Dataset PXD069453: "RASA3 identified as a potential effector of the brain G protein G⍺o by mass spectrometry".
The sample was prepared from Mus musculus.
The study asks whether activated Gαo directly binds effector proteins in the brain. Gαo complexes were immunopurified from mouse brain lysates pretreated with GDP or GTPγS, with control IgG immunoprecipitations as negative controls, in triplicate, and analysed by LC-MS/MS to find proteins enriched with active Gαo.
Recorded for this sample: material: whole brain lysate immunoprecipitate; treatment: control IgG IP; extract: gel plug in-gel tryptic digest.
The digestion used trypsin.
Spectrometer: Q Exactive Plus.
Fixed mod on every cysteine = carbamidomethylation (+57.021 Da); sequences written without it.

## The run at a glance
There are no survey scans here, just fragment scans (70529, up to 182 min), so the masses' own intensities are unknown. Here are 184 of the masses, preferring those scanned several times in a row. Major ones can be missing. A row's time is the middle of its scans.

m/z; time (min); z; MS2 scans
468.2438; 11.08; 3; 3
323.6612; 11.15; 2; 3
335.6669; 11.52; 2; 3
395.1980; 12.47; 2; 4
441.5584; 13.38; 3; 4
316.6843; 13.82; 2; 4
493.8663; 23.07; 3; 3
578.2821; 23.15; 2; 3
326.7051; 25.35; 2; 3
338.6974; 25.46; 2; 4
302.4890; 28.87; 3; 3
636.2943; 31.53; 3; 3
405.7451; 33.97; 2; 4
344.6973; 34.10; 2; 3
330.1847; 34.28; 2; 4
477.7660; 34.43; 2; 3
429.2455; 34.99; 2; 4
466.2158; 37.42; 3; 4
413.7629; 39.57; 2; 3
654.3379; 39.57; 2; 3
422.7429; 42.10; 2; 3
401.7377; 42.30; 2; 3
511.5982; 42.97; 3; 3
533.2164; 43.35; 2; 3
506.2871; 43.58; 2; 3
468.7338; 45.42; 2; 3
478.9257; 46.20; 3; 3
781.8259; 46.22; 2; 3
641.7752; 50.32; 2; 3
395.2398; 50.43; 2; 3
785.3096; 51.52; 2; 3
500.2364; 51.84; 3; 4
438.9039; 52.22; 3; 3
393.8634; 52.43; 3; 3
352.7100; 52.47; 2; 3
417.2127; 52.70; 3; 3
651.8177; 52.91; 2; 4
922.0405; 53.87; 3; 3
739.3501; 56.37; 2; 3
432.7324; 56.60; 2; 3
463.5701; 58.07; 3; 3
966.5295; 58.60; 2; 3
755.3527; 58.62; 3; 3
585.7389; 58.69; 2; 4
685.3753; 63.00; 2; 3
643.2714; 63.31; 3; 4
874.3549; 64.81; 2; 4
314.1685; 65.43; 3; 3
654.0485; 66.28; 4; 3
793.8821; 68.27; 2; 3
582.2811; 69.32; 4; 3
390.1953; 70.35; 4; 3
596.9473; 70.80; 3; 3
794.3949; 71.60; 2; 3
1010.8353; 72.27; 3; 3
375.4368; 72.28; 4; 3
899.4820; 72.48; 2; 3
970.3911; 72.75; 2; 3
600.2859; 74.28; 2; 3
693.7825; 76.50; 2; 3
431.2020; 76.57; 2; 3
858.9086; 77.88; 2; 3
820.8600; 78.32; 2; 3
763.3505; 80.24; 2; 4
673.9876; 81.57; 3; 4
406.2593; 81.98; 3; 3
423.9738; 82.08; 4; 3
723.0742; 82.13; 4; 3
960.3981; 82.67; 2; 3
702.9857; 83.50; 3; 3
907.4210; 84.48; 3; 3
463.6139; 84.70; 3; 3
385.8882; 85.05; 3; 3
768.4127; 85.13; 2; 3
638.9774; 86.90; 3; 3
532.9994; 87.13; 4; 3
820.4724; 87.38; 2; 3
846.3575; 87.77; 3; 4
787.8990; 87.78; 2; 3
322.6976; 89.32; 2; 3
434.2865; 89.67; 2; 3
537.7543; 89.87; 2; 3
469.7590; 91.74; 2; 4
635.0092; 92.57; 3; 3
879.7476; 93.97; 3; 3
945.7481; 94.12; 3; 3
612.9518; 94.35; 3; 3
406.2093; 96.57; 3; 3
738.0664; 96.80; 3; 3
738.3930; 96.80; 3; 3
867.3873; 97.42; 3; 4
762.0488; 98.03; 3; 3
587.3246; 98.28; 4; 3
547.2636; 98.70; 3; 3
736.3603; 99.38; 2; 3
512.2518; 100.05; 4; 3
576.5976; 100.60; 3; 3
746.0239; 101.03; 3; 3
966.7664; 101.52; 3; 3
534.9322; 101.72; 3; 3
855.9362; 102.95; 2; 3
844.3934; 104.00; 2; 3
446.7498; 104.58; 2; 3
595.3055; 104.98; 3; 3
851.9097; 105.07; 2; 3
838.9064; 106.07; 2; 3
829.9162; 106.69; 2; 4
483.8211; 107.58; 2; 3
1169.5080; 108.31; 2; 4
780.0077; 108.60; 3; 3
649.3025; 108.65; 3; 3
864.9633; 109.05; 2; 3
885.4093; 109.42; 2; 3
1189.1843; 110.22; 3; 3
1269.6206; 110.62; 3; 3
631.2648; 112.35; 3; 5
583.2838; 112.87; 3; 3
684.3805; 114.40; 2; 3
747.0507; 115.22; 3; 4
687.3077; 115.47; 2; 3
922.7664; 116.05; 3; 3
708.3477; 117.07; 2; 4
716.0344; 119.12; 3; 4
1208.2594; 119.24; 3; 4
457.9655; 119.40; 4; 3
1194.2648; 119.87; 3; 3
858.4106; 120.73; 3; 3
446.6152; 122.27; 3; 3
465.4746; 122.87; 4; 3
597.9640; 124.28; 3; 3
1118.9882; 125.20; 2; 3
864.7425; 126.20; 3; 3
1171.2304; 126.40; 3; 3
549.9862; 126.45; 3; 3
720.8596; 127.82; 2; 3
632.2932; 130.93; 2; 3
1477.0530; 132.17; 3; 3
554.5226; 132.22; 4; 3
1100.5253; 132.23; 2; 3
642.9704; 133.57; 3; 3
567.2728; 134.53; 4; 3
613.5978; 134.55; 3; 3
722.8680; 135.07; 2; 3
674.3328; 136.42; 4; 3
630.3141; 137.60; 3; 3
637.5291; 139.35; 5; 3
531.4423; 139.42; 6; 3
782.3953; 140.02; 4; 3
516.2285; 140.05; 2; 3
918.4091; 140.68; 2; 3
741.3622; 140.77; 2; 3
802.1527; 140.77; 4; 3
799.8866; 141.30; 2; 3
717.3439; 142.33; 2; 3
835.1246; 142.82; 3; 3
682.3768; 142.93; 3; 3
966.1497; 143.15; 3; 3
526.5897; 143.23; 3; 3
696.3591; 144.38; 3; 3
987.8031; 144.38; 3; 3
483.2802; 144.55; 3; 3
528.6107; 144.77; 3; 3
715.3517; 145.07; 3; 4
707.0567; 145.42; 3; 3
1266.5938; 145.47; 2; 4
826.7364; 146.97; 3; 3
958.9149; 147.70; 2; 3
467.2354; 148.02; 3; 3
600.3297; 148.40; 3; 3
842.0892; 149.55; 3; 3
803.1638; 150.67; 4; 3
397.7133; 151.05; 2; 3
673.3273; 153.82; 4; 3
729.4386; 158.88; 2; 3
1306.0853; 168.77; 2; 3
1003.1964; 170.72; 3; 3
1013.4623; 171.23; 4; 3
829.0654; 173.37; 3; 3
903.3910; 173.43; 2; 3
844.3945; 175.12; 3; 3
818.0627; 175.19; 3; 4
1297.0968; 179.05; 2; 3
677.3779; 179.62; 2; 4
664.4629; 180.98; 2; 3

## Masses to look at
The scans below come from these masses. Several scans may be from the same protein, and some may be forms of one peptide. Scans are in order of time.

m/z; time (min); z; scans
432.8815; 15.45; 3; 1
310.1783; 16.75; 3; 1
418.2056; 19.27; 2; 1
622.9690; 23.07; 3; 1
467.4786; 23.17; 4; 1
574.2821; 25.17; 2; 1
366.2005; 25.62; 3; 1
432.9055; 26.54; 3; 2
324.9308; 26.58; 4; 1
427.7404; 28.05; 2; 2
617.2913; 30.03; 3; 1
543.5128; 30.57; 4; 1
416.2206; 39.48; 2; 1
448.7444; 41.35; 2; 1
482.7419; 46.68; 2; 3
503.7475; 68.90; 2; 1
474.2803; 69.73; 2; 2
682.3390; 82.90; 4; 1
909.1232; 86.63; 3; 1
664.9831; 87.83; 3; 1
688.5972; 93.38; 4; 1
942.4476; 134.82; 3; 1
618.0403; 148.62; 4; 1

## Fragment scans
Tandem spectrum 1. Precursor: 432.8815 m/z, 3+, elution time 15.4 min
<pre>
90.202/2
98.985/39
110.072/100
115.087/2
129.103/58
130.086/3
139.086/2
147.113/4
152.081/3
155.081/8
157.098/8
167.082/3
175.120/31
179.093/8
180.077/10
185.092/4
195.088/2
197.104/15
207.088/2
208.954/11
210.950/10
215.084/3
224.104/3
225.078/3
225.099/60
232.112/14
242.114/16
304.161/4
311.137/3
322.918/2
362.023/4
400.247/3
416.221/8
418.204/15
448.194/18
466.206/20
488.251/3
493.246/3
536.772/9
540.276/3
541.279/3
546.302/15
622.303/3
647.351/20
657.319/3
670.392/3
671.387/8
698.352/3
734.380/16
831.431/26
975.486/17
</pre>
Best candidate: HSPGSPSTKNER
Match confidence: high
Source protein: Ankyrin-2 (Ank2, Q8C8R3)
Peak labels:
<pre>
90.202/2 ?
98.985/39 ?
110.072/100 imm H
115.087/2 ?
129.103/58 ?
130.086/3 ?
139.086/2 ?
147.113/4 ?
152.081/3 ?
155.081/8 int PG
157.098/8 int SP-CO
167.082/3 int SP-H2O
175.120/31 y1
179.093/8 ?
180.077/10 ?
185.092/4 int SP
195.088/2 ?
197.104/15 a2
207.088/2 b2-H2O
208.954/11 ?
210.950/10 ?
215.084/3 ?
224.104/3 int SPG-H2O
225.078/3 ?
225.099/60 b2
232.112/14 ?
242.114/16 int SPG
304.161/4 y2
311.137/3 ?
322.918/2 ?
362.023/4 ?
400.247/3 ?
416.221/8 y7++
418.204/15 y3
448.194/18 b5-H2O
466.206/20 b5
488.251/3 y9++
493.246/3 ?
536.772/9 y10++
540.276/3 ?
541.279/3 ?
546.302/15 y4
622.303/3 ?
647.351/20 y5
657.319/3 int PSTKNE
670.392/3 ?
671.387/8 ?
698.352/3 ?
734.380/16 y6
831.431/26 y7
975.486/17 y9
</pre>

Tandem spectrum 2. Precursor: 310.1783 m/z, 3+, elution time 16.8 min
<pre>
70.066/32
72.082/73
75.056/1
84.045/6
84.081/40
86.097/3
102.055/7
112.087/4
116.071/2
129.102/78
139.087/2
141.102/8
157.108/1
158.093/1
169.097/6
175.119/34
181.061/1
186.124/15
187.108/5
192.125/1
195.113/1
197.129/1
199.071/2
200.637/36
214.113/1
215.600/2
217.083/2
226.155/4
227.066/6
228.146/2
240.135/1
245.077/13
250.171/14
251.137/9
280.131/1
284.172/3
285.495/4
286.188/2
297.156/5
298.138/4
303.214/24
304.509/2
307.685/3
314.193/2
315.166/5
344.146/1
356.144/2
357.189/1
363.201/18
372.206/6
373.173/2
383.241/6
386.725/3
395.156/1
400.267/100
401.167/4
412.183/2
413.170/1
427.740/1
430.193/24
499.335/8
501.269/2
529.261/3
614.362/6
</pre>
Best candidate: GKEDVPKR
Match confidence: high
Source protein: Ankyrin-2 (Ank2, Q8C8R3)
Peak labels:
<pre>
70.066/32 imm P
72.082/73 imm V
75.056/1 ?
84.045/6 imm E-H2O
84.081/40 imm K-NH3
86.097/3 ?
102.055/7 imm E
112.087/4 imm R-NH3
116.071/2 ?
129.102/78 ?
139.087/2 ?
141.102/8 ?
157.108/1 y1-H2O
158.093/1 y1-NH3
169.097/6 b2-NH3
175.119/34 y1
181.061/1 ?
186.124/15 b2
187.108/5 ?
192.125/1 y3-NH3++
195.113/1 ?
197.129/1 int VP
199.071/2 ?
200.637/36 y3++
214.113/1 ?
215.600/2 b4++
217.083/2 int ED-CO
226.155/4 int PK
227.066/6 int ED-H2O
228.146/2 ?
240.135/1 ?
245.077/13 int ED
250.171/14 y4++
251.137/9 ?
280.131/1 ?
284.172/3 ?
285.495/4 ?
286.188/2 y2-NH3
297.156/5 b3-H2O
298.138/4 b3-NH3
303.214/24 y2
304.509/2 ?
307.685/3 y5++
314.193/2 ?
315.166/5 b3
344.146/1 int EDV
356.144/2 ?
357.189/1 ?
363.201/18 y6-H2O++
372.206/6 y6++
373.173/2 int KED
383.241/6 y3-NH3
386.725/3 ?
395.156/1 ?
400.267/100 y3
401.167/4 ?
412.183/2 b4-H2O
413.170/1 b4-NH3
427.740/1 y7-NH3++
430.193/24 b4
499.335/8 y4
501.269/2 a5
529.261/3 b5
614.362/6 y5
</pre>

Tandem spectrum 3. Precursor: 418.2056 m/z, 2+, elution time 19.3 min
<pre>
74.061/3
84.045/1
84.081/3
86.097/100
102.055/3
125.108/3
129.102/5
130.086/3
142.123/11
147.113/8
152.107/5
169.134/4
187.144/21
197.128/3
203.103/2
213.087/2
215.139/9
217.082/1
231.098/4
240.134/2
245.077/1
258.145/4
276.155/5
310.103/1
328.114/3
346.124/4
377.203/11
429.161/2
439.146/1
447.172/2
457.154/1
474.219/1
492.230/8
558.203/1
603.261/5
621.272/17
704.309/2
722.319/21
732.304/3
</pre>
Best candidate: LTEDTEK
Match confidence: high
Source protein: Ankyrin-2 (Ank2, Q8C8R3)
Peak labels:
<pre>
74.061/3 imm T
84.045/1 imm E-H2O
84.081/3 imm K-NH3
86.097/100 imm L/I
102.055/3 imm E
125.108/3 ?
129.102/5 y1-H2O
130.086/3 y1-NH3
142.123/11 ?
147.113/8 y1
152.107/5 ?
169.134/4 ?
187.144/21 a2
197.128/3 b2-H2O
203.103/2 int TE-CO
213.087/2 int TE-H2O
215.139/9 b2
217.082/1 int DT
231.098/4 int TE
240.134/2 ?
245.077/1 int ED
258.145/4 y2-H2O
276.155/5 y2
310.103/1 ?
328.114/3 int TED-H2O
346.124/4 int TED
377.203/11 y3
429.161/2 ?
439.146/1 ?
447.172/2 int TEDT
457.154/1 ?
474.219/1 y4-H2O
492.230/8 y4
558.203/1 ?
603.261/5 y5-H2O
621.272/17 y5
704.309/2 y6-H2O
722.319/21 y6
732.304/3 ?
</pre>

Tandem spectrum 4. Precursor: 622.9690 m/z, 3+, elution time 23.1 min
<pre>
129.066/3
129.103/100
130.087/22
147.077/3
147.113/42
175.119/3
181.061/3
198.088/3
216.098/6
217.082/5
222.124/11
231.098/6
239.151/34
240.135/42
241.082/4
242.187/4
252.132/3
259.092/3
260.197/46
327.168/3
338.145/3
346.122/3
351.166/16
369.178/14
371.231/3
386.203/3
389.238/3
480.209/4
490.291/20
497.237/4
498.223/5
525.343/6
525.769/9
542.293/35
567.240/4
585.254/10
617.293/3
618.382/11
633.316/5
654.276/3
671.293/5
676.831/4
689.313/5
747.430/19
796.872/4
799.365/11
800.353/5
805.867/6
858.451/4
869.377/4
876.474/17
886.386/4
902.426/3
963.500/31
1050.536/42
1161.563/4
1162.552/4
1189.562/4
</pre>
Best candidate: QKEESSQSSEEKTELK
Match confidence: high
Source protein: Ankyrin-2 (Ank2, Q8C8R3)
Peak labels:
<pre>
129.066/3 ?
129.103/100 y1-H2O
130.087/22 y1-NH3
147.077/3 ?
147.113/42 y1
175.119/3 ?
181.061/3 ?
198.088/3 int SQ-H2O
216.098/6 int SQ
217.082/5 int ES
222.124/11 ?
231.098/6 int TE
239.151/34 b2-H2O
240.135/42 b2-NH3
241.082/4 int EE-H2O
242.187/4 y2-H2O
252.132/3 ?
259.092/3 int EE
260.197/46 y2
327.168/3 ?
338.145/3 ?
346.122/3 int EES
351.166/16 ?
369.178/14 b3-NH3
371.231/3 y3-H2O
386.203/3 b3
389.238/3 y3
480.209/4 ?
490.291/20 y4
497.237/4 b4-H2O
498.223/5 b4-NH3
525.343/6 ?
525.769/9 y9++
542.293/35 ?
567.240/4 ?
585.254/10 b5-NH3
617.293/3 p-NH3+++
618.382/11 y5
633.316/5 y11++
654.276/3 ?
671.293/5 b6-H2O
676.831/4 y12++
689.313/5 b6
747.430/19 y6
796.872/4 y14-H2O++
799.365/11 b7-H2O
800.353/5 b7-NH3
805.867/6 y14++
858.451/4 y7-H2O
869.377/4 ?
876.474/17 y7
886.386/4 b8-H2O
902.426/3 ?
963.500/31 y8
1050.536/42 y9
1161.563/4 y10-NH3
1162.552/4 ?
1189.562/4 ?
</pre>

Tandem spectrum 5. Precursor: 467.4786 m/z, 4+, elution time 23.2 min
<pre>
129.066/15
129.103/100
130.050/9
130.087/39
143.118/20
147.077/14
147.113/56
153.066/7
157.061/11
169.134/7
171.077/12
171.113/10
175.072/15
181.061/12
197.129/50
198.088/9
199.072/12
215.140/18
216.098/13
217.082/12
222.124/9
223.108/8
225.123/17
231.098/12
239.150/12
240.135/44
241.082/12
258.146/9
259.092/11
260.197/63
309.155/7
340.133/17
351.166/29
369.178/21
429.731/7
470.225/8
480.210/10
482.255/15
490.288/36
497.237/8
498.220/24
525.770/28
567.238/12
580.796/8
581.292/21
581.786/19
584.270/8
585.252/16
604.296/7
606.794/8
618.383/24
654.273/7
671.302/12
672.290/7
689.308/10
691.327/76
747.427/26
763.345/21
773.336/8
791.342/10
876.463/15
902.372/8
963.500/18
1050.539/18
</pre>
Same neutral mass as scan 4, at another charge and at about the same time. The peaks in common include that scan's y2, y4, y5, y6, y7, y8, y9 and y9++.
Best candidate: QKEESSQSSEEKTELK
Match confidence: high
Source protein: Ankyrin-2 (Ank2, Q8C8R3)
Peak labels:
<pre>
129.066/15 ?
129.103/100 y1-H2O
130.050/9 ?
130.087/39 y1-NH3
143.118/20 ?
147.077/14 int SS-CO
147.113/56 y1
153.066/7 ?
157.061/11 int SS-H2O
169.134/7 ?
171.077/12 ?
171.113/10 ?
175.072/15 int SS
181.061/12 ?
197.129/50 ?
198.088/9 int SQ-H2O
199.072/12 int ES-H2O
215.140/18 ?
216.098/13 int SQ
217.082/12 int ES
222.124/9 ?
223.108/8 ?
225.123/17 ?
231.098/12 int TE
239.150/12 b2-H2O
240.135/44 b2-NH3
241.082/12 int EE-H2O
258.146/9 int KE
259.092/11 int EE
260.197/63 y2
309.155/7 ?
340.133/17 ?
351.166/29 ?
369.178/21 b3-NH3
429.731/7 y7-H2O++
470.225/8 ?
480.210/10 ?
482.255/15 y8++
490.288/36 y4
497.237/8 b4-H2O
498.220/24 b4-NH3
525.770/28 y9++
567.238/12 ?
580.796/8 y10-H2O++
581.292/21 y10-NH3++
581.786/19 ?
584.270/8 b5-H2O
585.252/16 b5-NH3
604.296/7 ?
606.794/8 ?
618.383/24 y5
654.273/7 ?
671.302/12 b6-H2O
672.290/7 b6-NH3
689.308/10 b6
691.327/76 ?
747.427/26 y6
763.345/21 ?
773.336/8 ?
791.342/10 ?
876.463/15 y7
902.372/8 ?
963.500/18 y8
1050.539/18 y9
</pre>

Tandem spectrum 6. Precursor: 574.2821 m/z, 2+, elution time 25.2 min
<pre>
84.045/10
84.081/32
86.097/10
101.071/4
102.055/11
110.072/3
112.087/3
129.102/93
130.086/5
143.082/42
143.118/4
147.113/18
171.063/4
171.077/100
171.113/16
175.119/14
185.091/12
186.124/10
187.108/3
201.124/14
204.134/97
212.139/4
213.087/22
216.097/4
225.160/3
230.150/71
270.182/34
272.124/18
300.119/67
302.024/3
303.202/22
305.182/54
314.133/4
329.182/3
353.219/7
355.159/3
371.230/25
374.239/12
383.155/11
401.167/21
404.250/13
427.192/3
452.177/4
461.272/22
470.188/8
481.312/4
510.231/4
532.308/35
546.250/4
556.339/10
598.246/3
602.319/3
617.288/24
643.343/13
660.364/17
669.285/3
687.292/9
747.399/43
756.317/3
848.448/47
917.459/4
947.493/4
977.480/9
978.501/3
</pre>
Best candidate: (+26)-SGETSQASAVGK
Match confidence: fairly high
Source protein: Ankyrin-2 (Ank2, Q8C8R3)
Peak labels:
<pre>
84.045/10 imm E-H2O
84.081/32 imm K-NH3
86.097/10 ?
101.071/4 imm Q
102.055/11 imm E
110.072/3 ?
112.087/3 ?
129.102/93 y1-H2O
130.086/5 y1-NH3
143.082/42 a2
143.118/4 int AV-CO
147.113/18 y1
171.063/4 ?
171.077/100 b2
171.113/16 int AV
175.119/14 ?
185.091/12 ?
186.124/10 y2-H2O
187.108/3 y2-NH3
201.124/14 ?
204.134/97 y2
212.139/4 ?
213.087/22 ?
216.097/4 int SQ
225.160/3 ?
230.150/71 ?
270.182/34 ?
272.124/18 a3
300.119/67 b3
302.024/3 ?
303.202/22 y3
305.182/54 ?
314.133/4 ?
329.182/3 int ASAV
353.219/7 ?
355.159/3 ?
371.230/25 ?
374.239/12 y4
383.155/11 b4-H2O
401.167/21 b4
404.250/13 ?
427.192/3 ?
452.177/4 ?
461.272/22 y5
470.188/8 b5-H2O
481.312/4 ?
510.231/4 ?
532.308/35 y6
546.250/4 ?
556.339/10 ?
598.246/3 b6-H2O
602.319/3 ?
617.288/24 ?
643.343/13 y7-NH3
660.364/17 y7
669.285/3 b7-H2O
687.292/9 b7
747.399/43 y8
756.317/3 b8-H2O
848.448/47 y9
917.459/4 ?
947.493/4 ?
977.480/9 y10
978.501/3 ?
</pre>

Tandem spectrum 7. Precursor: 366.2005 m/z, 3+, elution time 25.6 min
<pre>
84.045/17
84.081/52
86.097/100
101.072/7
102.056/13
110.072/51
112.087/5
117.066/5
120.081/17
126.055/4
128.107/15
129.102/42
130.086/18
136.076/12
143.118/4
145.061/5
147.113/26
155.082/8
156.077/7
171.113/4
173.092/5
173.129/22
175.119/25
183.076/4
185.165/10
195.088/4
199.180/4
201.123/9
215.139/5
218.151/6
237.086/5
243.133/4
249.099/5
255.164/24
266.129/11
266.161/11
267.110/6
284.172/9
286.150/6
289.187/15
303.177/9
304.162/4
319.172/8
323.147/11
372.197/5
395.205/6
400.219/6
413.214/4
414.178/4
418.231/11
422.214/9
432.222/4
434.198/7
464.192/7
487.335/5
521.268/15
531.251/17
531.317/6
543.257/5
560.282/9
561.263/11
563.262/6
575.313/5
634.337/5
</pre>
Best candidate: HKTGLFEHK
Match confidence: fairly high
Source protein: Ankyrin-2 (Ank2, Q8C8R3)
Peak labels:
<pre>
84.045/17 imm E-H2O
84.081/52 imm K-NH3
86.097/100 imm L/I
101.072/7 ?
102.056/13 imm E
110.072/51 imm H
112.087/5 ?
117.066/5 ?
120.081/17 imm F
126.055/4 ?
128.107/15 ?
129.102/42 y1-H2O
130.086/18 y1-NH3
136.076/12 ?
143.118/4 ?
145.061/5 ?
147.113/26 y1
155.082/8 ?
156.077/7 ?
171.113/4 ?
173.092/5 ?
173.129/22 ?
175.119/25 ?
183.076/4 ?
185.165/10 ?
195.088/4 ?
199.180/4 ?
201.123/9 ?
215.139/5 ?
218.151/6 ?
237.086/5 ?
243.133/4 ?
249.099/5 ?
255.164/24 ?
266.129/11 ?
266.161/11 b2
267.110/6 ?
284.172/9 y2
286.150/6 ?
289.187/15 ?
303.177/9 ?
304.162/4 ?
319.172/8 ?
323.147/11 ?
372.197/5 ?
395.205/6 y3-H2O
400.219/6 ?
413.214/4 y3
414.178/4 int FEH
418.231/11 ?
422.214/9 ?
432.222/4 ?
434.198/7 ?
464.192/7 ?
487.335/5 ?
521.268/15 ?
531.251/17 ?
531.317/6 ?
543.257/5 y4-NH3
560.282/9 y4
561.263/11 ?
563.262/6 ?
575.313/5 ?
634.337/5 ?
</pre>

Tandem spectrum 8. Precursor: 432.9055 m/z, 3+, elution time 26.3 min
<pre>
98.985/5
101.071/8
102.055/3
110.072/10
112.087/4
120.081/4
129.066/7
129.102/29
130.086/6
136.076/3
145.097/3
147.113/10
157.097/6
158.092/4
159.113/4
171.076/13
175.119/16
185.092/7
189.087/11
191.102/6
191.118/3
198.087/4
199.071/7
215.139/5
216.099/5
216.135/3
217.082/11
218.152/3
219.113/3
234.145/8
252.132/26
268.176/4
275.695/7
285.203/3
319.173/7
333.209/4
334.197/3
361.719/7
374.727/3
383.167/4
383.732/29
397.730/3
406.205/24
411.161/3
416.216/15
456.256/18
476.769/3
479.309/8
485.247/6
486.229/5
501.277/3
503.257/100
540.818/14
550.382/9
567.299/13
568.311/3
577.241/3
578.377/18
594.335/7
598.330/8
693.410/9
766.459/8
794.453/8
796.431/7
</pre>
Best candidate: TDKRPPVPSSGR
Match confidence: high
Source protein: Ankyrin-2 (Ank2, Q8C8R3)
Peak labels:
<pre>
98.985/5 ?
101.071/8 ?
102.055/3 ?
110.072/10 ?
112.087/4 imm R-NH3
120.081/4 ?
129.066/7 ?
129.102/29 ?
130.086/6 ?
136.076/3 ?
145.097/3 ?
147.113/10 ?
157.097/6 int PS-CO
158.092/4 y1-NH3
159.113/4 ?
171.076/13 ?
175.119/16 y1
185.092/7 int PS
189.087/11 a2
191.102/6 ?
191.118/3 ?
198.087/4 ?
199.071/7 b2-H2O
215.139/5 ?
216.099/5 ?
216.135/3 ?
217.082/11 b2
218.152/3 ?
219.113/3 ?
234.145/8 ?
252.132/26 y5++
268.176/4 ?
275.695/7 ?
285.203/3 int KR
319.173/7 y3
333.209/4 ?
334.197/3 ?
361.719/7 ?
374.727/3 ?
383.167/4 ?
383.732/29 ?
397.730/3 b7++
406.205/24 y4
411.161/3 ?
416.216/15 ?
456.256/18 ?
476.769/3 y9++
479.309/8 int KRPP
485.247/6 y5-H2O
486.229/5 y5-NH3
501.277/3 b4
503.257/100 y5
540.818/14 y10++
550.382/9 ?
567.299/13 ?
568.311/3 ?
577.241/3 ?
578.377/18 ?
594.335/7 ?
598.330/8 b5
693.410/9 ?
766.459/8 a7
794.453/8 b7
796.431/7 y8
</pre>

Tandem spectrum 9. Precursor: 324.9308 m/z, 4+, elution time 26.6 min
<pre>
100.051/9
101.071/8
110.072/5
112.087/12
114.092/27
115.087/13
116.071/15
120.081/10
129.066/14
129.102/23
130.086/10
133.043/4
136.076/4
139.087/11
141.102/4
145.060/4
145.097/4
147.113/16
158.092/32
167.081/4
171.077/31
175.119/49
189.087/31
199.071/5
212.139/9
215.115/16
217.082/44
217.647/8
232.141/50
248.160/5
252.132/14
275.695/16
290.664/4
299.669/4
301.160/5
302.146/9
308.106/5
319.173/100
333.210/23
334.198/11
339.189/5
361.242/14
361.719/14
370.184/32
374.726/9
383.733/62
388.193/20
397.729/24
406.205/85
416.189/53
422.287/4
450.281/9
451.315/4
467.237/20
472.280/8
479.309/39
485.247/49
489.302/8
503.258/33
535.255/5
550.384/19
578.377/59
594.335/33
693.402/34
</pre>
The same neutral mass as scan 8, in a different charge state and at about the same time. Recurring here: that scan's b2, b7++, y1, y3, y4, y5 and y5++.
Best candidate: TDKRPPVPSSGR
Match confidence: high
Source protein: Ankyrin-2 (Ank2, Q8C8R3)
Peak labels:
<pre>
100.051/9 ?
101.071/8 ?
110.072/5 ?
112.087/12 imm R-NH3
114.092/27 ?
115.087/13 ?
116.071/15 ?
120.081/10 ?
129.066/14 ?
129.102/23 ?
130.086/10 ?
133.043/4 ?
136.076/4 ?
139.087/11 ?
141.102/4 ?
145.060/4 int SG
145.097/4 ?
147.113/16 ?
158.092/32 y1-NH3
167.081/4 ?
171.077/31 ?
175.119/49 y1
189.087/31 a2
199.071/5 b2-H2O
212.139/9 ?
215.115/16 y2-NH3
217.082/44 b2
217.647/8 ?
232.141/50 y2
248.160/5 ?
252.132/14 y5++
275.695/16 ?
290.664/4 b5-H2O++
299.669/4 b5++
301.160/5 y3-H2O
302.146/9 y3-NH3
308.106/5 ?
319.173/100 y3
333.210/23 ?
334.198/11 ?
339.189/5 b6-H2O++
361.242/14 ?
361.719/14 ?
370.184/32 ?
374.726/9 ?
383.733/62 ?
388.193/20 y4-H2O
397.729/24 b7++
406.205/85 y4
416.189/53 ?
422.287/4 ?
450.281/9 int RPPV
451.315/4 ?
467.237/20 ?
472.280/8 ?
479.309/39 int KRPP
485.247/49 y5-H2O
489.302/8 ?
503.258/33 y5
535.255/5 ?
550.384/19 ?
578.377/59 ?
594.335/33 ?
693.402/34 ?
</pre>

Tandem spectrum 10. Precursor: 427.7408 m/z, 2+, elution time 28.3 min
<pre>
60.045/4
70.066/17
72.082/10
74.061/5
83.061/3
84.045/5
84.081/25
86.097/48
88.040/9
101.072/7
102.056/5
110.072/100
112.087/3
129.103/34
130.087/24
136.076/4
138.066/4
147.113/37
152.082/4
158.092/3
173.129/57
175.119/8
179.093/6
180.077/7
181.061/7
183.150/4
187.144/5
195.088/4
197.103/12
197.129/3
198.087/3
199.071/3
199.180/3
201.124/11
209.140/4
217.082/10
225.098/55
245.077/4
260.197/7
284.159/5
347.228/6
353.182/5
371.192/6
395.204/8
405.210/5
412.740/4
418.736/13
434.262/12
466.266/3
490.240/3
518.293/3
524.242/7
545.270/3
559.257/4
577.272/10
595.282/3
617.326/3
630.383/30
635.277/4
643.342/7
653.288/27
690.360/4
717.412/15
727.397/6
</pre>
Best candidate: HSPVSSLK
Match confidence: high
Source protein: Ankyrin-2 (Ank2, Q8C8R3)
Peak labels:
<pre>
60.045/4 imm S
70.066/17 imm P
72.082/10 imm V
74.061/5 ?
83.061/3 ?
84.045/5 ?
84.081/25 imm K-NH3
86.097/48 imm L/I
88.040/9 ?
101.072/7 ?
102.056/5 ?
110.072/100 imm H
112.087/3 ?
129.103/34 y1-H2O
130.087/24 y1-NH3
136.076/4 ?
138.066/4 ?
147.113/37 y1
152.082/4 ?
158.092/3 ?
173.129/57 int SL-CO
175.119/8 ?
179.093/6 ?
180.077/7 ?
181.061/7 ?
183.150/4 ?
187.144/5 ?
195.088/4 ?
197.103/12 a2
197.129/3 int PV
198.087/3 ?
199.071/3 ?
199.180/3 ?
201.124/11 int SL
209.140/4 ?
217.082/10 ?
225.098/55 b2
245.077/4 ?
260.197/7 y2
284.159/5 int SPV
347.228/6 y3
353.182/5 ?
371.192/6 int SPVS
395.204/8 ?
405.210/5 ?
412.740/4 ?
418.736/13 p-H2O++
434.262/12 y4
466.266/3 ?
490.240/3 b5-H2O
518.293/3 ?
524.242/7 ?
545.270/3 ?
559.257/4 ?
577.272/10 b6-H2O
595.282/3 b6
617.326/3 ?
630.383/30 y6
635.277/4 ?
643.342/7 ?
653.288/27 ?
690.360/4 b7-H2O
717.412/15 y7
727.397/6 ?
</pre>

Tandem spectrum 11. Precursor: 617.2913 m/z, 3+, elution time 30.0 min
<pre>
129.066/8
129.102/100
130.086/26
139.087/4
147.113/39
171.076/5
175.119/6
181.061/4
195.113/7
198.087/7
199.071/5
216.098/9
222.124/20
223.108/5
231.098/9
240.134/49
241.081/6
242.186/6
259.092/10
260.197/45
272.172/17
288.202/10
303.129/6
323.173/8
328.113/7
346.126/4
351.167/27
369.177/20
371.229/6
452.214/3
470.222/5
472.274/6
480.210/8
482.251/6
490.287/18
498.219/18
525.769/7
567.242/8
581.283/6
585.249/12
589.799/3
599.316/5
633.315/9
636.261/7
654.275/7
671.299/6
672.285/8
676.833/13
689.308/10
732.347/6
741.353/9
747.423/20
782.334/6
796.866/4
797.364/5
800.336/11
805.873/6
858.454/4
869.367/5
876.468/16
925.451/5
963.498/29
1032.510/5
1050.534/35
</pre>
Relative to scan 4, the neutral mass is about 17.03 Da lighter. Shared peaks include scan 4's y6, y7, y8, y9, y9++, y11++, y12++ and y14++. Shifted by that mass: that scan's b3 to 369.177, b6 to 672.285.
Best candidate: (pyro)-QKEESSQSSEEKTELK
Match confidence: high
Source protein: Ankyrin-2 (Ank2, Q8C8R3)
Peak labels:
<pre>
129.066/8 ?
129.102/100 y1-H2O
130.086/26 y1-NH3
139.087/4 ?
147.113/39 y1
171.076/5 ?
175.119/6 ?
181.061/4 ?
195.113/7 ?
198.087/7 int SQ-H2O
199.071/5 ?
216.098/9 int SQ
222.124/20 b2-H2O
223.108/5 b2-NH3
231.098/9 int TE
240.134/49 b2
241.081/6 int EE-H2O
242.186/6 y2-H2O
259.092/10 int EE
260.197/45 y2
272.172/17 ?
288.202/10 ?
303.129/6 int SSQ
323.173/8 ?
328.113/7 int EES-H2O
346.126/4 int EES
351.167/27 b3-H2O
369.177/20 b3
371.229/6 y3-H2O
452.214/3 ?
470.222/5 a4
472.274/6 y4-H2O
480.210/8 b4-H2O
482.251/6 y8++
490.287/18 y4
498.219/18 b4
525.769/7 y9++
567.242/8 b5-H2O
581.283/6 y10-NH3++
585.249/12 b5
589.799/3 y10++
599.316/5 ?
633.315/9 y11++
636.261/7 ?
654.275/7 b6-H2O
671.299/6 ?
672.285/8 b6
676.833/13 y12++
689.308/10 ?
732.347/6 y13-H2O++
741.353/9 y13++
747.423/20 y6
782.334/6 b7-H2O
796.866/4 y14-H2O++
797.364/5 y14-NH3++
800.336/11 b7
805.873/6 y14++
858.454/4 y7-H2O
869.367/5 b8-H2O
876.468/16 y7
925.451/5 ?
963.498/29 y8
1032.510/5 ?
1050.534/35 y9
</pre>

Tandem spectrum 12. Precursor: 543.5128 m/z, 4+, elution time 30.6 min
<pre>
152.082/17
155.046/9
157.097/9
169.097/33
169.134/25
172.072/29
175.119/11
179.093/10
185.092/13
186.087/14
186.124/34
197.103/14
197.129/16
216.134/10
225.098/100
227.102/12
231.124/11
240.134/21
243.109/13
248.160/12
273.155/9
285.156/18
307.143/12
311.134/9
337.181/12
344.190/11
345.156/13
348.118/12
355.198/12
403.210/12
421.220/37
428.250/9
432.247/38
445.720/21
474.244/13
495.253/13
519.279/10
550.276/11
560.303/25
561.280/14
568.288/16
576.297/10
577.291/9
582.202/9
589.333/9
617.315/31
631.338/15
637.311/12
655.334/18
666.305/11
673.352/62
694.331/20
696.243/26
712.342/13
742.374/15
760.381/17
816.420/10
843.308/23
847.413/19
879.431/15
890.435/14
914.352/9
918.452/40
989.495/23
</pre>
Best candidate: HSPVFSGKPEKHS(ph)PGSPSTK
Match confidence: medium
Source protein: Ankyrin-2 (Ank2, Q8C8R3), if the peptide is right
Peak labels:
<pre>
152.082/17 ?
155.046/9 ?
157.097/9 int SP-CO
169.097/33 ?
169.134/25 int PV-CO
172.072/29 ?
175.119/11 ?
179.093/10 ?
185.092/13 int SP
186.087/14 ?
186.124/34 int GK
197.103/14 a2
197.129/16 int PV
216.134/10 ?
225.098/100 b2
227.102/12 int PE
231.124/11 ?
240.134/21 ?
243.109/13 ?
248.160/12 y2
273.155/9 int SGK
285.156/18 ?
307.143/12 ?
311.134/9 ?
337.181/12 y7++
344.190/11 ?
345.156/13 ?
348.118/12 ?
355.198/12 int KPE
403.210/12 b4-H2O
421.220/37 b4
428.250/9 ?
432.247/38 y4
445.720/21 ?
474.244/13 ?
495.253/13 ?
519.279/10 y5
550.276/11 b5-H2O
560.303/25 ?
561.280/14 ?
568.288/16 b5
576.297/10 y6
577.291/9 ?
582.202/9 ?
589.333/9 ?
617.315/31 y12-H3PO4++
631.338/15 ?
637.311/12 b6-H2O
655.334/18 ?
666.305/11 y12++
673.352/62 y7
694.331/20 b7-H2O
696.243/26 ?
712.342/13 b7
742.374/15 y8-H3PO4
760.381/17 ?
816.420/10 ?
843.308/23 ?
847.413/19 ?
879.431/15 y9-H3PO4
890.435/14 ?
914.352/9 ?
918.452/40 ?
989.495/23 ?
</pre>

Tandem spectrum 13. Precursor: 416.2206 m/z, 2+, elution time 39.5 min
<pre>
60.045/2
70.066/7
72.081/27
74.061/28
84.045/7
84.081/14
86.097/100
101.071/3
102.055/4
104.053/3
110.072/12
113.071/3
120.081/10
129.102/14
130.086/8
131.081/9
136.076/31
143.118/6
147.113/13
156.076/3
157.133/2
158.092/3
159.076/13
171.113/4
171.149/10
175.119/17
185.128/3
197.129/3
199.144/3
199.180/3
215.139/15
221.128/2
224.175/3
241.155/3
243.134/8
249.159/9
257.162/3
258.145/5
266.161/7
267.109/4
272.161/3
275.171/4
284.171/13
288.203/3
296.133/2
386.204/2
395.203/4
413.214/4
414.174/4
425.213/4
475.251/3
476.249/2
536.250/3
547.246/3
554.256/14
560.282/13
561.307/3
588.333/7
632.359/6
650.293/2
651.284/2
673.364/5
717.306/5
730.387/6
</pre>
Relative to scan 7, this peptide measures about 265.15 Da lighter. Recurring here: that scan's y1, y2, y3 and y4.
Best candidate: TGLFEHK
Match confidence: high
Source protein: Ankyrin-2 (Ank2, Q8C8R3)
Peak labels:
<pre>
60.045/2 ?
70.066/7 ?
72.081/27 ?
74.061/28 a1
84.045/7 imm E-H2O
84.081/14 imm K-NH3
86.097/100 imm L/I
101.071/3 ?
102.055/4 imm E
104.053/3 ?
110.072/12 imm H
113.071/3 ?
120.081/10 imm F
129.102/14 y1-H2O
130.086/8 y1-NH3
131.081/9 a2
136.076/31 ?
143.118/6 int GL-CO
147.113/13 y1
156.076/3 ?
157.133/2 ?
158.092/3 ?
159.076/13 b2
171.113/4 int GL
171.149/10 ?
175.119/17 ?
185.128/3 ?
197.129/3 ?
199.144/3 ?
199.180/3 ?
215.139/15 ?
221.128/2 ?
224.175/3 ?
241.155/3 ?
243.134/8 ?
249.159/9 ?
257.162/3 ?
258.145/5 ?
266.161/7 y2-H2O
267.109/4 int EH
272.161/3 b3
275.171/4 ?
284.171/13 y2
288.203/3 ?
296.133/2 ?
386.204/2 ?
395.203/4 y3-H2O
413.214/4 y3
414.174/4 int FEH
425.213/4 ?
475.251/3 ?
476.249/2 ?
536.250/3 ?
547.246/3 ?
554.256/14 ?
560.282/13 y4
561.307/3 ?
588.333/7 ?
632.359/6 ?
650.293/2 ?
651.284/2 ?
673.364/5 y5
717.306/5 ?
730.387/6 y6
</pre>

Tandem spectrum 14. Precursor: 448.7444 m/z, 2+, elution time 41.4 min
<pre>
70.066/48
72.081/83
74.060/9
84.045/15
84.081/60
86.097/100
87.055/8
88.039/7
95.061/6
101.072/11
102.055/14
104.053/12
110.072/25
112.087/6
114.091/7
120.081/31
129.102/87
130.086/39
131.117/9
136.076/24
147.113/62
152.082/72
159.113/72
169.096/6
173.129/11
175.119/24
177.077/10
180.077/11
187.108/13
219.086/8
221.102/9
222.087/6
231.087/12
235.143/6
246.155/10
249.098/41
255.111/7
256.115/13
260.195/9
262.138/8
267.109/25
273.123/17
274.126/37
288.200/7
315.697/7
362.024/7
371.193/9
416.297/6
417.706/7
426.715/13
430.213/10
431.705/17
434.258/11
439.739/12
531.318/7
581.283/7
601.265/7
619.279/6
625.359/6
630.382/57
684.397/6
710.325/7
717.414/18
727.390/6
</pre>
Relative to scan 10, this peptide measures about 42.01 Da heavier. Recurring here: scan 10's y1, y2, y4, y6 and y7. Moved by the same mass: scan 10's b2 to 267.109.
Best candidate: (ac)-HSPVSSLK
Match confidence: fairly high
Source protein: Ankyrin-2 (Ank2, Q8C8R3)
Peak labels:
<pre>
70.066/48 imm P
72.081/83 imm V
74.060/9 ?
84.045/15 ?
84.081/60 imm K-NH3
86.097/100 imm L/I
87.055/8 ?
88.039/7 ?
95.061/6 ?
101.072/11 ?
102.055/14 ?
104.053/12 ?
110.072/25 imm H
112.087/6 ?
114.091/7 ?
120.081/31 ?
129.102/87 y1-H2O
130.086/39 y1-NH3
131.117/9 ?
136.076/24 ?
147.113/62 y1
152.082/72 a1
159.113/72 int VS-CO
169.096/6 int VS-H2O
173.129/11 ?
175.119/24 ?
177.077/10 ?
180.077/11 b1
187.108/13 int VS
219.086/8 ?
221.102/9 ?
222.087/6 ?
231.087/12 ?
235.143/6 ?
246.155/10 ?
249.098/41 b2-H2O
255.111/7 ?
256.115/13 ?
260.195/9 y2
262.138/8 ?
267.109/25 b2
273.123/17 ?
274.126/37 ?
288.200/7 ?
315.697/7 y6++
362.024/7 ?
371.193/9 int SPVS
416.297/6 ?
417.706/7 ?
426.715/13 ?
430.213/10 ?
431.705/17 ?
434.258/11 y4
439.739/12 p-H2O++
531.318/7 ?
581.283/7 ?
601.265/7 ?
619.279/6 b6-H2O
625.359/6 ?
630.382/57 y6
684.397/6 ?
710.325/7 ?
717.414/18 y7
727.390/6 ?
</pre>

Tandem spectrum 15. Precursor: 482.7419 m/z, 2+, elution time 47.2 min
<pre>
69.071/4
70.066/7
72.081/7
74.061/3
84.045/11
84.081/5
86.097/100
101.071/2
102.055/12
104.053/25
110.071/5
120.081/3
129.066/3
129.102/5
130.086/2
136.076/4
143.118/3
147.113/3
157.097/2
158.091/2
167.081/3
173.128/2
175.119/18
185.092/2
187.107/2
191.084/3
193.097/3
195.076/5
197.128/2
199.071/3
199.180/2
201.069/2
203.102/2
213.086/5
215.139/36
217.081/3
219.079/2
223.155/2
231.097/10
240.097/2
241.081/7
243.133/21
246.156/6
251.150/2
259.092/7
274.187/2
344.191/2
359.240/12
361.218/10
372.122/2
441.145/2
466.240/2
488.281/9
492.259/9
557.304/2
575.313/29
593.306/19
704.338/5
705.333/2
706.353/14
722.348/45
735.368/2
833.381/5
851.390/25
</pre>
Best candidate: IEETMSVR
Match confidence: high
Source protein: Ankyrin-2 (Ank2, Q8C8R3)
Peak labels:
<pre>
69.071/4 ?
70.066/7 ?
72.081/7 imm V
74.061/3 imm T
84.045/11 imm E-H2O
84.081/5 ?
86.097/100 imm L/I
101.071/2 ?
102.055/12 imm E
104.053/25 imm M
110.071/5 ?
120.081/3 ?
129.066/3 ?
129.102/5 ?
130.086/2 ?
136.076/4 ?
143.118/3 ?
147.113/3 ?
157.097/2 ?
158.091/2 y1-NH3
167.081/3 ?
173.128/2 ?
175.119/18 y1
185.092/2 ?
187.107/2 int SV
191.084/3 int MS-CO
193.097/3 ?
195.076/5 ?
197.128/2 ?
199.071/3 ?
199.180/2 ?
201.069/2 int MS-H2O
203.102/2 int ET-CO
213.086/5 int ET-H2O
215.139/36 a2
217.081/3 ?
219.079/2 int MS
223.155/2 ?
231.097/10 int ET
240.097/2 ?
241.081/7 ?
243.133/21 b2
246.156/6 ?
251.150/2 ?
259.092/7 ?
274.187/2 y2
344.191/2 y3-NH3
359.240/12 ?
361.218/10 y3
372.122/2 ?
441.145/2 ?
466.240/2 ?
488.281/9 ?
492.259/9 y4
557.304/2 ?
575.313/29 ?
593.306/19 y5
704.338/5 y6-H2O
705.333/2 ?
706.353/14 ?
722.348/45 y6
735.368/2 ?
833.381/5 y7-H2O
851.390/25 y7
</pre>
Apparently also in the isolation window: EEMSELAR, 2+, precursor 482.72. Ions: y2 246.156, b2 259.092, y3 359.240, y4 488.281, y5 575.313, y6 706.353

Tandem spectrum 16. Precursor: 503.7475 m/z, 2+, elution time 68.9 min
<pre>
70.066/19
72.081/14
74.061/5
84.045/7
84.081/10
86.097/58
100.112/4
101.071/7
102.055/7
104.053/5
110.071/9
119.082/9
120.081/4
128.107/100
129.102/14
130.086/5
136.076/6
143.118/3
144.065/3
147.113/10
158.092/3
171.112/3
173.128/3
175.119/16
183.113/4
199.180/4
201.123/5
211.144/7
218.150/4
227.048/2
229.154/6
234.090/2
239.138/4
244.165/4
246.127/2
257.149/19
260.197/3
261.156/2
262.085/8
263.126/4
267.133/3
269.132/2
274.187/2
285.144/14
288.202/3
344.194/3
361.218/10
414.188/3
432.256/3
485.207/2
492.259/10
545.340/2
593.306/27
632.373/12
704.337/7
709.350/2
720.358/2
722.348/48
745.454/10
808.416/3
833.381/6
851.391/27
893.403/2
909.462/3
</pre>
Compared with scan 15, the neutral mass is about 42.01 Da heavier. The peaks in common include scan 15's y1, y2, y3, y4, y5, y6 and y7. Moved by the same mass: that scan's b2 to 285.144.
Best candidate: (ac)-IEETMSVR
Match confidence: medium
Source protein: Ankyrin-2 (Ank2, Q8C8R3), if the peptide is right
Peak labels:
<pre>
70.066/19 ?
72.081/14 imm V
74.061/5 imm T
84.045/7 imm E-H2O
84.081/10 ?
86.097/58 imm L/I
100.112/4 ?
101.071/7 ?
102.055/7 imm E
104.053/5 imm M
110.071/9 ?
119.082/9 ?
120.081/4 ?
128.107/100 a1
129.102/14 ?
130.086/5 ?
136.076/6 ?
143.118/3 ?
144.065/3 ?
147.113/10 ?
158.092/3 y1-NH3
171.112/3 ?
173.128/3 ?
175.119/16 y1
183.113/4 ?
199.180/4 ?
201.123/5 ?
211.144/7 ?
218.150/4 ?
227.048/2 ?
229.154/6 ?
234.090/2 ?
239.138/4 ?
244.165/4 ?
246.127/2 ?
257.149/19 a2
260.197/3 ?
261.156/2 ?
262.085/8 ?
263.126/4 ?
267.133/3 b2-H2O
269.132/2 ?
274.187/2 y2
285.144/14 b2
288.202/3 ?
344.194/3 y3-NH3
361.218/10 y3
414.188/3 b3
432.256/3 ?
485.207/2 ?
492.259/10 y4
545.340/2 ?
593.306/27 y5
632.373/12 ?
704.337/7 y6-H2O
709.350/2 ?
720.358/2 ?
722.348/48 y6
745.454/10 ?
808.416/3 ?
833.381/6 y7-H2O
851.391/27 y7
893.403/2 ?
909.462/3 ?
</pre>

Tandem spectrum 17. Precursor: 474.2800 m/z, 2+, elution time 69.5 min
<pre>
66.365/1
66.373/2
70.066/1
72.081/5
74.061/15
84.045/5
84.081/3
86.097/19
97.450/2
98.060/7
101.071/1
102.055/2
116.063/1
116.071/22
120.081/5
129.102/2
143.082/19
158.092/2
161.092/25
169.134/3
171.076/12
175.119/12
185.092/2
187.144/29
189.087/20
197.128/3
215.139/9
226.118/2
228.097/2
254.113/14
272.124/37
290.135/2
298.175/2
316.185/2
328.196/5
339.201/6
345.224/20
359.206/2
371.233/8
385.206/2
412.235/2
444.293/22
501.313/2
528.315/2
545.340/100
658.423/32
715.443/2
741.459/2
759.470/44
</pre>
Best candidate: STTITVGLR
Match confidence: high
Source protein: Ankyrin-2 (Ank2, Q8C8R3)
Peak labels:
<pre>
66.365/1 ?
66.373/2 ?
70.066/1 ?
72.081/5 imm V
74.061/15 imm T
84.045/5 ?
84.081/3 ?
86.097/19 imm L/I
97.450/2 ?
98.060/7 ?
101.071/1 ?
102.055/2 ?
116.063/1 ?
116.071/22 ?
120.081/5 ?
129.102/2 ?
143.082/19 ?
158.092/2 y1-NH3
161.092/25 a2
169.134/3 ?
171.076/12 b2-H2O
175.119/12 y1
185.092/2 ?
187.144/29 int TI-CO
189.087/20 b2
197.128/3 int TI-H2O
215.139/9 int TI
226.118/2 ?
228.097/2 ?
254.113/14 ?
272.124/37 b3-H2O
290.135/2 b3
298.175/2 int TTI-H2O
316.185/2 int TTI
328.196/5 y3-NH3
339.201/6 ?
345.224/20 y3
359.206/2 ?
371.233/8 y7-H2O++
385.206/2 b4-H2O
412.235/2 ?
444.293/22 y4
501.313/2 ?
528.315/2 y5-NH3
545.340/100 y5
658.423/32 y6
715.443/2 ?
741.459/2 y7-H2O
759.470/44 y7
</pre>

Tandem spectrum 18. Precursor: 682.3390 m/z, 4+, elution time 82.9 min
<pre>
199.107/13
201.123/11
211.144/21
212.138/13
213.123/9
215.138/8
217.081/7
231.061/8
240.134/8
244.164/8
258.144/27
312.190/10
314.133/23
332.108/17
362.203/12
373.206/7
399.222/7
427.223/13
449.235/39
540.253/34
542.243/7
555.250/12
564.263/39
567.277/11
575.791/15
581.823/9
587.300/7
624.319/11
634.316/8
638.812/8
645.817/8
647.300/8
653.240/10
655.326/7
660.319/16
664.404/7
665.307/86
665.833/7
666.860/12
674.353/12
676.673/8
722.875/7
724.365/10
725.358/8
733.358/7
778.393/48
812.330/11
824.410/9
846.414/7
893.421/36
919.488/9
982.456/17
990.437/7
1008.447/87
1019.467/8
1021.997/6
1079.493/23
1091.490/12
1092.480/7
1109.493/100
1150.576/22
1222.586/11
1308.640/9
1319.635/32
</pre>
Best candidate: VGTPTDIHSEKELPITN(deam)DITDSSQK
Match confidence: high
Source protein: Ankyrin-2 (Ank2, Q8C8R3)
Peak labels:
<pre>
199.107/13 int TP
201.123/11 ?
211.144/21 int LP
212.138/13 ?
213.123/9 ?
215.138/8 int IT
217.081/7 int TD
231.061/8 int N(deam)D
240.134/8 b3-H2O
244.164/8 ?
258.144/27 b3
312.190/10 int PIT
314.133/23 int PTD
332.108/17 int TN(deam)D
362.203/12 y3
373.206/7 ?
399.222/7 ?
427.223/13 ?
449.235/39 y4
540.253/34 ?
542.243/7 int PITN(deam)D
555.250/12 y10++
564.263/39 y5
567.277/11 ?
575.791/15 ?
581.823/9 ?
587.300/7 ?
624.319/11 ?
634.316/8 ?
638.812/8 b12-H2O++
645.817/8 ?
647.300/8 y6-H2O
653.240/10 ?
655.326/7 int PITN(deam)DI
660.319/16 y12++
664.404/7 ?
665.307/86 y6
665.833/7 ?
666.860/12 ?
674.353/12 ?
676.673/8 ?
722.875/7 ?
724.365/10 ?
725.358/8 ?
733.358/7 ?
778.393/48 y7
812.330/11 ?
824.410/9 ?
846.414/7 ?
893.421/36 y8
919.488/9 ?
982.456/17 ?
990.437/7 y9-H2O
1008.447/87 y9
1019.467/8 ?
1021.997/6 y18++
1079.493/23 ?
1091.490/12 y10-H2O
1092.480/7 ?
1109.493/100 y10
1150.576/22 ?
1222.586/11 y11
1308.640/9 ?
1319.635/32 y12
</pre>

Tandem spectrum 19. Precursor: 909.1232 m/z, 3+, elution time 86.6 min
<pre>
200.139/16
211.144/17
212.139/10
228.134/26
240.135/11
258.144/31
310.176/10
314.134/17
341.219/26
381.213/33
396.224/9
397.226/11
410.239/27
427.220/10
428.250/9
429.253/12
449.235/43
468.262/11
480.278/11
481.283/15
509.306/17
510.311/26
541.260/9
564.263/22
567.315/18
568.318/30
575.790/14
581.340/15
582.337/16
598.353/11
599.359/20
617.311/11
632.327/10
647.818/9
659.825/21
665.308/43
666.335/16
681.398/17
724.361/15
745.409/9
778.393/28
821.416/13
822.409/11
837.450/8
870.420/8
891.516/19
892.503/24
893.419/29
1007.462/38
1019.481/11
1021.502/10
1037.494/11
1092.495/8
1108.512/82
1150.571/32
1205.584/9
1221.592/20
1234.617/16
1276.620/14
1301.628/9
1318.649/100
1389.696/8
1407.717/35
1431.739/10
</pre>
Compared with scan 18, this peptide measures about 0.98 Da lighter. Shared peaks include scan 18's b3, y4, y5, y6, y7 and y8. Moved by the same mass, divided by the ion's charge: that scan's y9 to 1007.462, y10 to 1108.512, y11 to 1221.592, y12 to 1318.649, y12++ to 659.825.
Best candidate: VGTPTDIHSEKELPITNDITDSSQK
Match confidence: high
Source protein: Ankyrin-2 (Ank2, Q8C8R3)
Peak labels:
<pre>
200.139/16 ?
211.144/17 int LP
212.139/10 ?
228.134/26 ?
240.135/11 b3-H2O
258.144/31 b3
310.176/10 ?
314.134/17 int PTD
341.219/26 ?
381.213/33 ?
396.224/9 ?
397.226/11 ?
410.239/27 ?
427.220/10 int PTDI
428.250/9 ?
429.253/12 ?
449.235/43 y4
468.262/11 ?
480.278/11 ?
481.283/15 ?
509.306/17 ?
510.311/26 ?
541.260/9 int PITND
564.263/22 y5
567.315/18 ?
568.318/30 ?
575.790/14 ?
581.340/15 ?
582.337/16 ?
598.353/11 ?
599.359/20 ?
617.311/11 ?
632.327/10 ?
647.818/9 b12++
659.825/21 y12++
665.308/43 y6
666.335/16 ?
681.398/17 ?
724.361/15 ?
745.409/9 ?
778.393/28 y7
821.416/13 b8
822.409/11 ?
837.450/8 ?
870.420/8 ?
891.516/19 ?
892.503/24 ?
893.419/29 y8
1007.462/38 y9
1019.481/11 b10-H2O
1021.502/10 y18++
1037.494/11 b10
1092.495/8 ?
1108.512/82 y10
1150.571/32 ?
1205.584/9 ?
1221.592/20 y11
1234.617/16 y22++
1276.620/14 b12-H2O
1301.628/9 y12-NH3
1318.649/100 y12
1389.696/8 b13-H2O
1407.717/35 b13
1431.739/10 y13
</pre>

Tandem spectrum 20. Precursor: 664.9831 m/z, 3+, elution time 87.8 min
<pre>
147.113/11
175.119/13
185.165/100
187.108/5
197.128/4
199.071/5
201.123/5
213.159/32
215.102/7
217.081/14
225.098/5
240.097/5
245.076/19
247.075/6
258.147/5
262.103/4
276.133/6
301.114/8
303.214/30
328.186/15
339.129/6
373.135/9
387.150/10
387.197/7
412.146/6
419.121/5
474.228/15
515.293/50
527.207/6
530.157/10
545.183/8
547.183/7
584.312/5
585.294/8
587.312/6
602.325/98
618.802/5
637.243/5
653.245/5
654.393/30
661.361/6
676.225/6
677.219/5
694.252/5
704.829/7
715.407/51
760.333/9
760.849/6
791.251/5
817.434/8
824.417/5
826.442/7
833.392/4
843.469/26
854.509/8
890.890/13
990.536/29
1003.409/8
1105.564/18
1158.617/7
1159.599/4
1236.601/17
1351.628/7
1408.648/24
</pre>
Best candidate: IVDEQGDMDFQISPDRK
Match confidence: high
Source protein: Ankyrin-2 (Ank2, Q8C8R3)
Peak labels:
<pre>
147.113/11 y1
175.119/13 ?
185.165/100 a2
187.108/5 int VD-CO
197.128/4 ?
199.071/5 ?
201.123/5 int IS
213.159/32 b2
215.102/7 int VD
217.081/14 int DE-CO
225.098/5 ?
240.097/5 ?
245.076/19 int DE
247.075/6 int DM
258.147/5 y4++
262.103/4 ?
276.133/6 int FQ
301.114/8 int QGD
303.214/30 y2
328.186/15 b3
339.129/6 ?
373.135/9 int DEQ
387.150/10 ?
387.197/7 ?
412.146/6 ?
419.121/5 int GDMD
474.228/15 ?
515.293/50 y4
527.207/6 ?
530.157/10 ?
545.183/8 ?
547.183/7 ?
584.312/5 y5-H2O
585.294/8 ?
587.312/6 ?
602.325/98 y5
618.802/5 y10++
637.243/5 ?
653.245/5 ?
654.393/30 ?
661.361/6 ?
676.225/6 ?
677.219/5 ?
694.252/5 ?
704.829/7 y12++
715.407/51 y6
760.333/9 ?
760.849/6 ?
791.251/5 ?
817.434/8 ?
824.417/5 ?
826.442/7 y7-NH3
833.392/4 ?
843.469/26 y7
854.509/8 ?
890.890/13 y15++
990.536/29 y8
1003.409/8 b9
1105.564/18 y9
1158.617/7 ?
1159.599/4 ?
1236.601/17 y10
1351.628/7 y11
1408.648/24 y12
</pre>

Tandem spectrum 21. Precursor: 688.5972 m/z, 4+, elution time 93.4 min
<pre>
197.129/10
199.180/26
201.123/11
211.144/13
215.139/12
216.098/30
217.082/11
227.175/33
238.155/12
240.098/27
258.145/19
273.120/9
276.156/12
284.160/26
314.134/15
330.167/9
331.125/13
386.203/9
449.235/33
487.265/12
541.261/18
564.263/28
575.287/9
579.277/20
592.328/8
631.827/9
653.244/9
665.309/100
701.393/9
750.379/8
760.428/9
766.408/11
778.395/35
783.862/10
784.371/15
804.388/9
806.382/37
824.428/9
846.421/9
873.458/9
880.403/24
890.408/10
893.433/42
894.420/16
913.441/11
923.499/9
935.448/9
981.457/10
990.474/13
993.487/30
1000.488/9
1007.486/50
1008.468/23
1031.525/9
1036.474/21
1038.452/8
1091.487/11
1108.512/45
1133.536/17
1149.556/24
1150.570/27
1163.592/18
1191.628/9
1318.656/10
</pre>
Best candidate: (+26)-VGTPTDIHSEKELPITNDITDSSQK
Match confidence: low
Source protein: Ankyrin-2 (Ank2, Q8C8R3), if the peptide is right
Peak labels:
<pre>
197.129/10 ?
199.180/26 ?
201.123/11 ?
211.144/13 ?
215.139/12 ?
216.098/30 ?
217.082/11 ?
227.175/33 ?
238.155/12 ?
240.098/27 ?
258.145/19 y2-NH3
273.120/9 ?
276.156/12 ?
284.160/26 b3
314.134/15 int PTD
330.167/9 int TDI
331.125/13 int TND
386.203/9 ?
449.235/33 y4
487.265/12 ?
541.261/18 int PITND
564.263/28 y5
575.287/9 ?
579.277/20 b6-H2O
592.328/8 ?
631.827/9 ?
653.244/9 ?
665.309/100 y6
701.393/9 ?
750.379/8 ?
760.428/9 ?
766.408/11 ?
778.395/35 y7
783.862/10 ?
784.371/15 ?
804.388/9 ?
806.382/37 ?
824.428/9 ?
846.421/9 ?
873.458/9 ?
880.403/24 ?
890.408/10 ?
893.433/42 y8
894.420/16 ?
913.441/11 ?
923.499/9 ?
935.448/9 ?
981.457/10 ?
990.474/13 ?
993.487/30 ?
1000.488/9 ?
1007.486/50 ?
1008.468/23 ?
1031.525/9 ?
1036.474/21 ?
1038.452/8 ?
1091.487/11 y10-NH3
1108.512/45 y10
1133.536/17 ?
1149.556/24 ?
1150.570/27 ?
1163.592/18 ?
1191.628/9 ?
1318.656/10 y12
</pre>

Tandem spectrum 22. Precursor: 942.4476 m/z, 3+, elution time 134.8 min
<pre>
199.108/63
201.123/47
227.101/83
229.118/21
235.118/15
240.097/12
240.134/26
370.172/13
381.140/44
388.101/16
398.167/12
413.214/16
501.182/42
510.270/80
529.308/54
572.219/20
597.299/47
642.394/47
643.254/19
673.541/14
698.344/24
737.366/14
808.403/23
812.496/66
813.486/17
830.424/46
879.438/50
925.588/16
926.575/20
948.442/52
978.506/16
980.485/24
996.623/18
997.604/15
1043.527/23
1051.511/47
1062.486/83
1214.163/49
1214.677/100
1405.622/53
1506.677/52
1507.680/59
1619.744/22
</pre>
Best candidate: VEKDSTGLVNYLTDDLNSYTSPHEK
Match confidence: fairly high
Source protein: Ankyrin-2 (Ank2, Q8C8R3)
Peak labels:
<pre>
199.108/63 ?
201.123/47 a2
227.101/83 ?
229.118/21 b2
235.118/15 ?
240.097/12 ?
240.134/26 ?
370.172/13 ?
381.140/44 ?
388.101/16 ?
398.167/12 ?
413.214/16 y3
501.182/42 ?
510.270/80 y4
529.308/54 ?
572.219/20 ?
597.299/47 y5
642.394/47 ?
643.254/19 ?
673.541/14 ?
698.344/24 y6
737.366/14 ?
808.403/23 ?
812.496/66 ?
813.486/17 ?
830.424/46 b8
879.438/50 ?
925.588/16 ?
926.575/20 ?
948.442/52 y8
978.506/16 ?
980.485/24 ?
996.623/18 ?
997.604/15 ?
1043.527/23 b10
1051.511/47 ?
1062.486/83 y9
1214.163/49 ?
1214.677/100 ?
1405.622/53 y12
1506.677/52 y13
1507.680/59 y13 isotope
1619.744/22 y14
</pre>

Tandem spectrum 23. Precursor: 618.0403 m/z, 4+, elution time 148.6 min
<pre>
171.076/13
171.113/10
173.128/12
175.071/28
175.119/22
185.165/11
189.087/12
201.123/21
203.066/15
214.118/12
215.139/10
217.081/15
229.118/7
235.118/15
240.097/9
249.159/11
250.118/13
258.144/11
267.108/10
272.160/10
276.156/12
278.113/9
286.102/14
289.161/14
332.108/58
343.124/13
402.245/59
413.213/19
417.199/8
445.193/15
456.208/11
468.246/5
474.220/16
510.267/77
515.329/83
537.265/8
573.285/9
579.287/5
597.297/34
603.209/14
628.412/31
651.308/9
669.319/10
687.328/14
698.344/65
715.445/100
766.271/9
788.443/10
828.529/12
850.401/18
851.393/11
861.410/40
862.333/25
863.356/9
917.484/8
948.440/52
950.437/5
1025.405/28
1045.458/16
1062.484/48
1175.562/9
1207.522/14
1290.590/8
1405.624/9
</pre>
Against scan 22, the neutral mass is about 356.19 Da lighter. The peaks in common include scan 22's y3, y4, y5, y6, y8, y9 and y12. Shifted by that mass: scan 22's b10 to 687.328 (b7 here).
Best candidate: DSTGLVNYLTDDLNSYTSPHEK
Match confidence: high
Source protein: Ankyrin-2 (Ank2, Q8C8R3)
Peak labels:
<pre>
171.076/13 int ST-H2O
171.113/10 int GL
173.128/12 ?
175.071/28 a2
175.119/22 ?
185.165/11 ?
189.087/12 int ST
201.123/21 int DL-CO
203.066/15 b2
214.118/12 int VN
215.139/10 int LT
217.081/15 int TD
229.118/7 int DL
235.118/15 int PH
240.097/9 ?
249.159/11 ?
250.118/13 int NY-CO
258.144/11 y2-H2O
267.108/10 int HE
272.160/10 int TGL
276.156/12 y2
278.113/9 int NY
286.102/14 b3-H2O
289.161/14 ?
332.108/58 int TDD
343.124/13 b4-H2O
402.245/59 ?
413.213/19 y3
417.199/8 ?
445.193/15 int LTDD
456.208/11 b5-H2O
468.246/5 ?
474.220/16 b5
510.267/77 y4
515.329/83 ?
537.265/8 ?
573.285/9 b6
579.287/5 y5-H2O
597.297/34 y5
603.209/14 ?
628.412/31 ?
651.308/9 ?
669.319/10 b7-H2O
687.328/14 b7
698.344/65 y6
715.445/100 ?
766.271/9 ?
788.443/10 ?
828.529/12 ?
850.401/18 b8
851.393/11 ?
861.410/40 y7
862.333/25 ?
863.356/9 ?
917.484/8 ?
948.440/52 y8
950.437/5 ?
1025.405/28 ?
1045.458/16 y9-NH3
1062.484/48 y9
1175.562/9 y10
1207.522/14 ?
1290.590/8 y11
1405.624/9 y12
</pre>

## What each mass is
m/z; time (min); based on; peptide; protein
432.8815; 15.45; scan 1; HSPGSPSTKNER; Ank2
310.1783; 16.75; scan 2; GKEDVPKR; Ank2
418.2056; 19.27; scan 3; LTEDTEK; Ank2
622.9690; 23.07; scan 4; QKEESSQSSEEKTELK; Ank2
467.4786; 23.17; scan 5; QKEESSQSSEEKTELK; Ank2
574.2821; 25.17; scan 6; (+26)-SGETSQASAVGK; Ank2
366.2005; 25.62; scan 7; HKTGLFEHK; Ank2
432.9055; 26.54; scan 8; TDKRPPVPSSGR; Ank2
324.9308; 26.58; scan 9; TDKRPPVPSSGR; Ank2
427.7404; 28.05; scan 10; HSPVSSLK; Ank2
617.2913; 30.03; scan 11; (pyro)-QKEESSQSSEEKTELK; Ank2
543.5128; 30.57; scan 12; HSPVFSGKPEKHS(ph)PGSPSTK (uncertain); Ank2, if the peptide is right
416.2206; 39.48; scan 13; TGLFEHK; Ank2
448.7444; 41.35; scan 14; (ac)-HSPVSSLK; Ank2
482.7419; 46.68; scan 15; IEETMSVR; Ank2
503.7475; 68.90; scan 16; (ac)-IEETMSVR (uncertain); Ank2, if the peptide is right
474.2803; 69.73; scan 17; STTITVGLR; Ank2
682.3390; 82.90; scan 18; VGTPTDIHSEKELPITN(deam)DITDSSQK; Ank2
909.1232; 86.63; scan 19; VGTPTDIHSEKELPITNDITDSSQK; Ank2
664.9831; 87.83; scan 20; IVDEQGDMDFQISPDRK; Ank2
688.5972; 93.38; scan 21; (+26)-VGTPTDIHSEKELPITNDITDSSQK (only a guess); Ank2, if the peptide is right
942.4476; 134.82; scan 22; VEKDSTGLVNYLTDDLNSYTSPHEK; Ank2
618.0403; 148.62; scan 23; DSTGLVNYLTDDLNSYTSPHEK; Ank2

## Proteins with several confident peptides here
- Scans 1, 2, 3, 4, 5, 6, 7, 8, 9, 10, 11, 13, 14, 15, 17, 18, 19, 20, 22 and 23: 15 peptides of Ankyrin-2 (Ank2, Q8C8R3). These scans cover residues 1595-1619, 1628-1639, 1681-1696, 1760-1767, 1838-1857, 1870-1881, 1944-1951, 1966-1974, 2034-2042, 2078-2094, 2118-2124 and 2230-2254 of its 3898 residues. Scans 12, 16 and 21 may belong here too.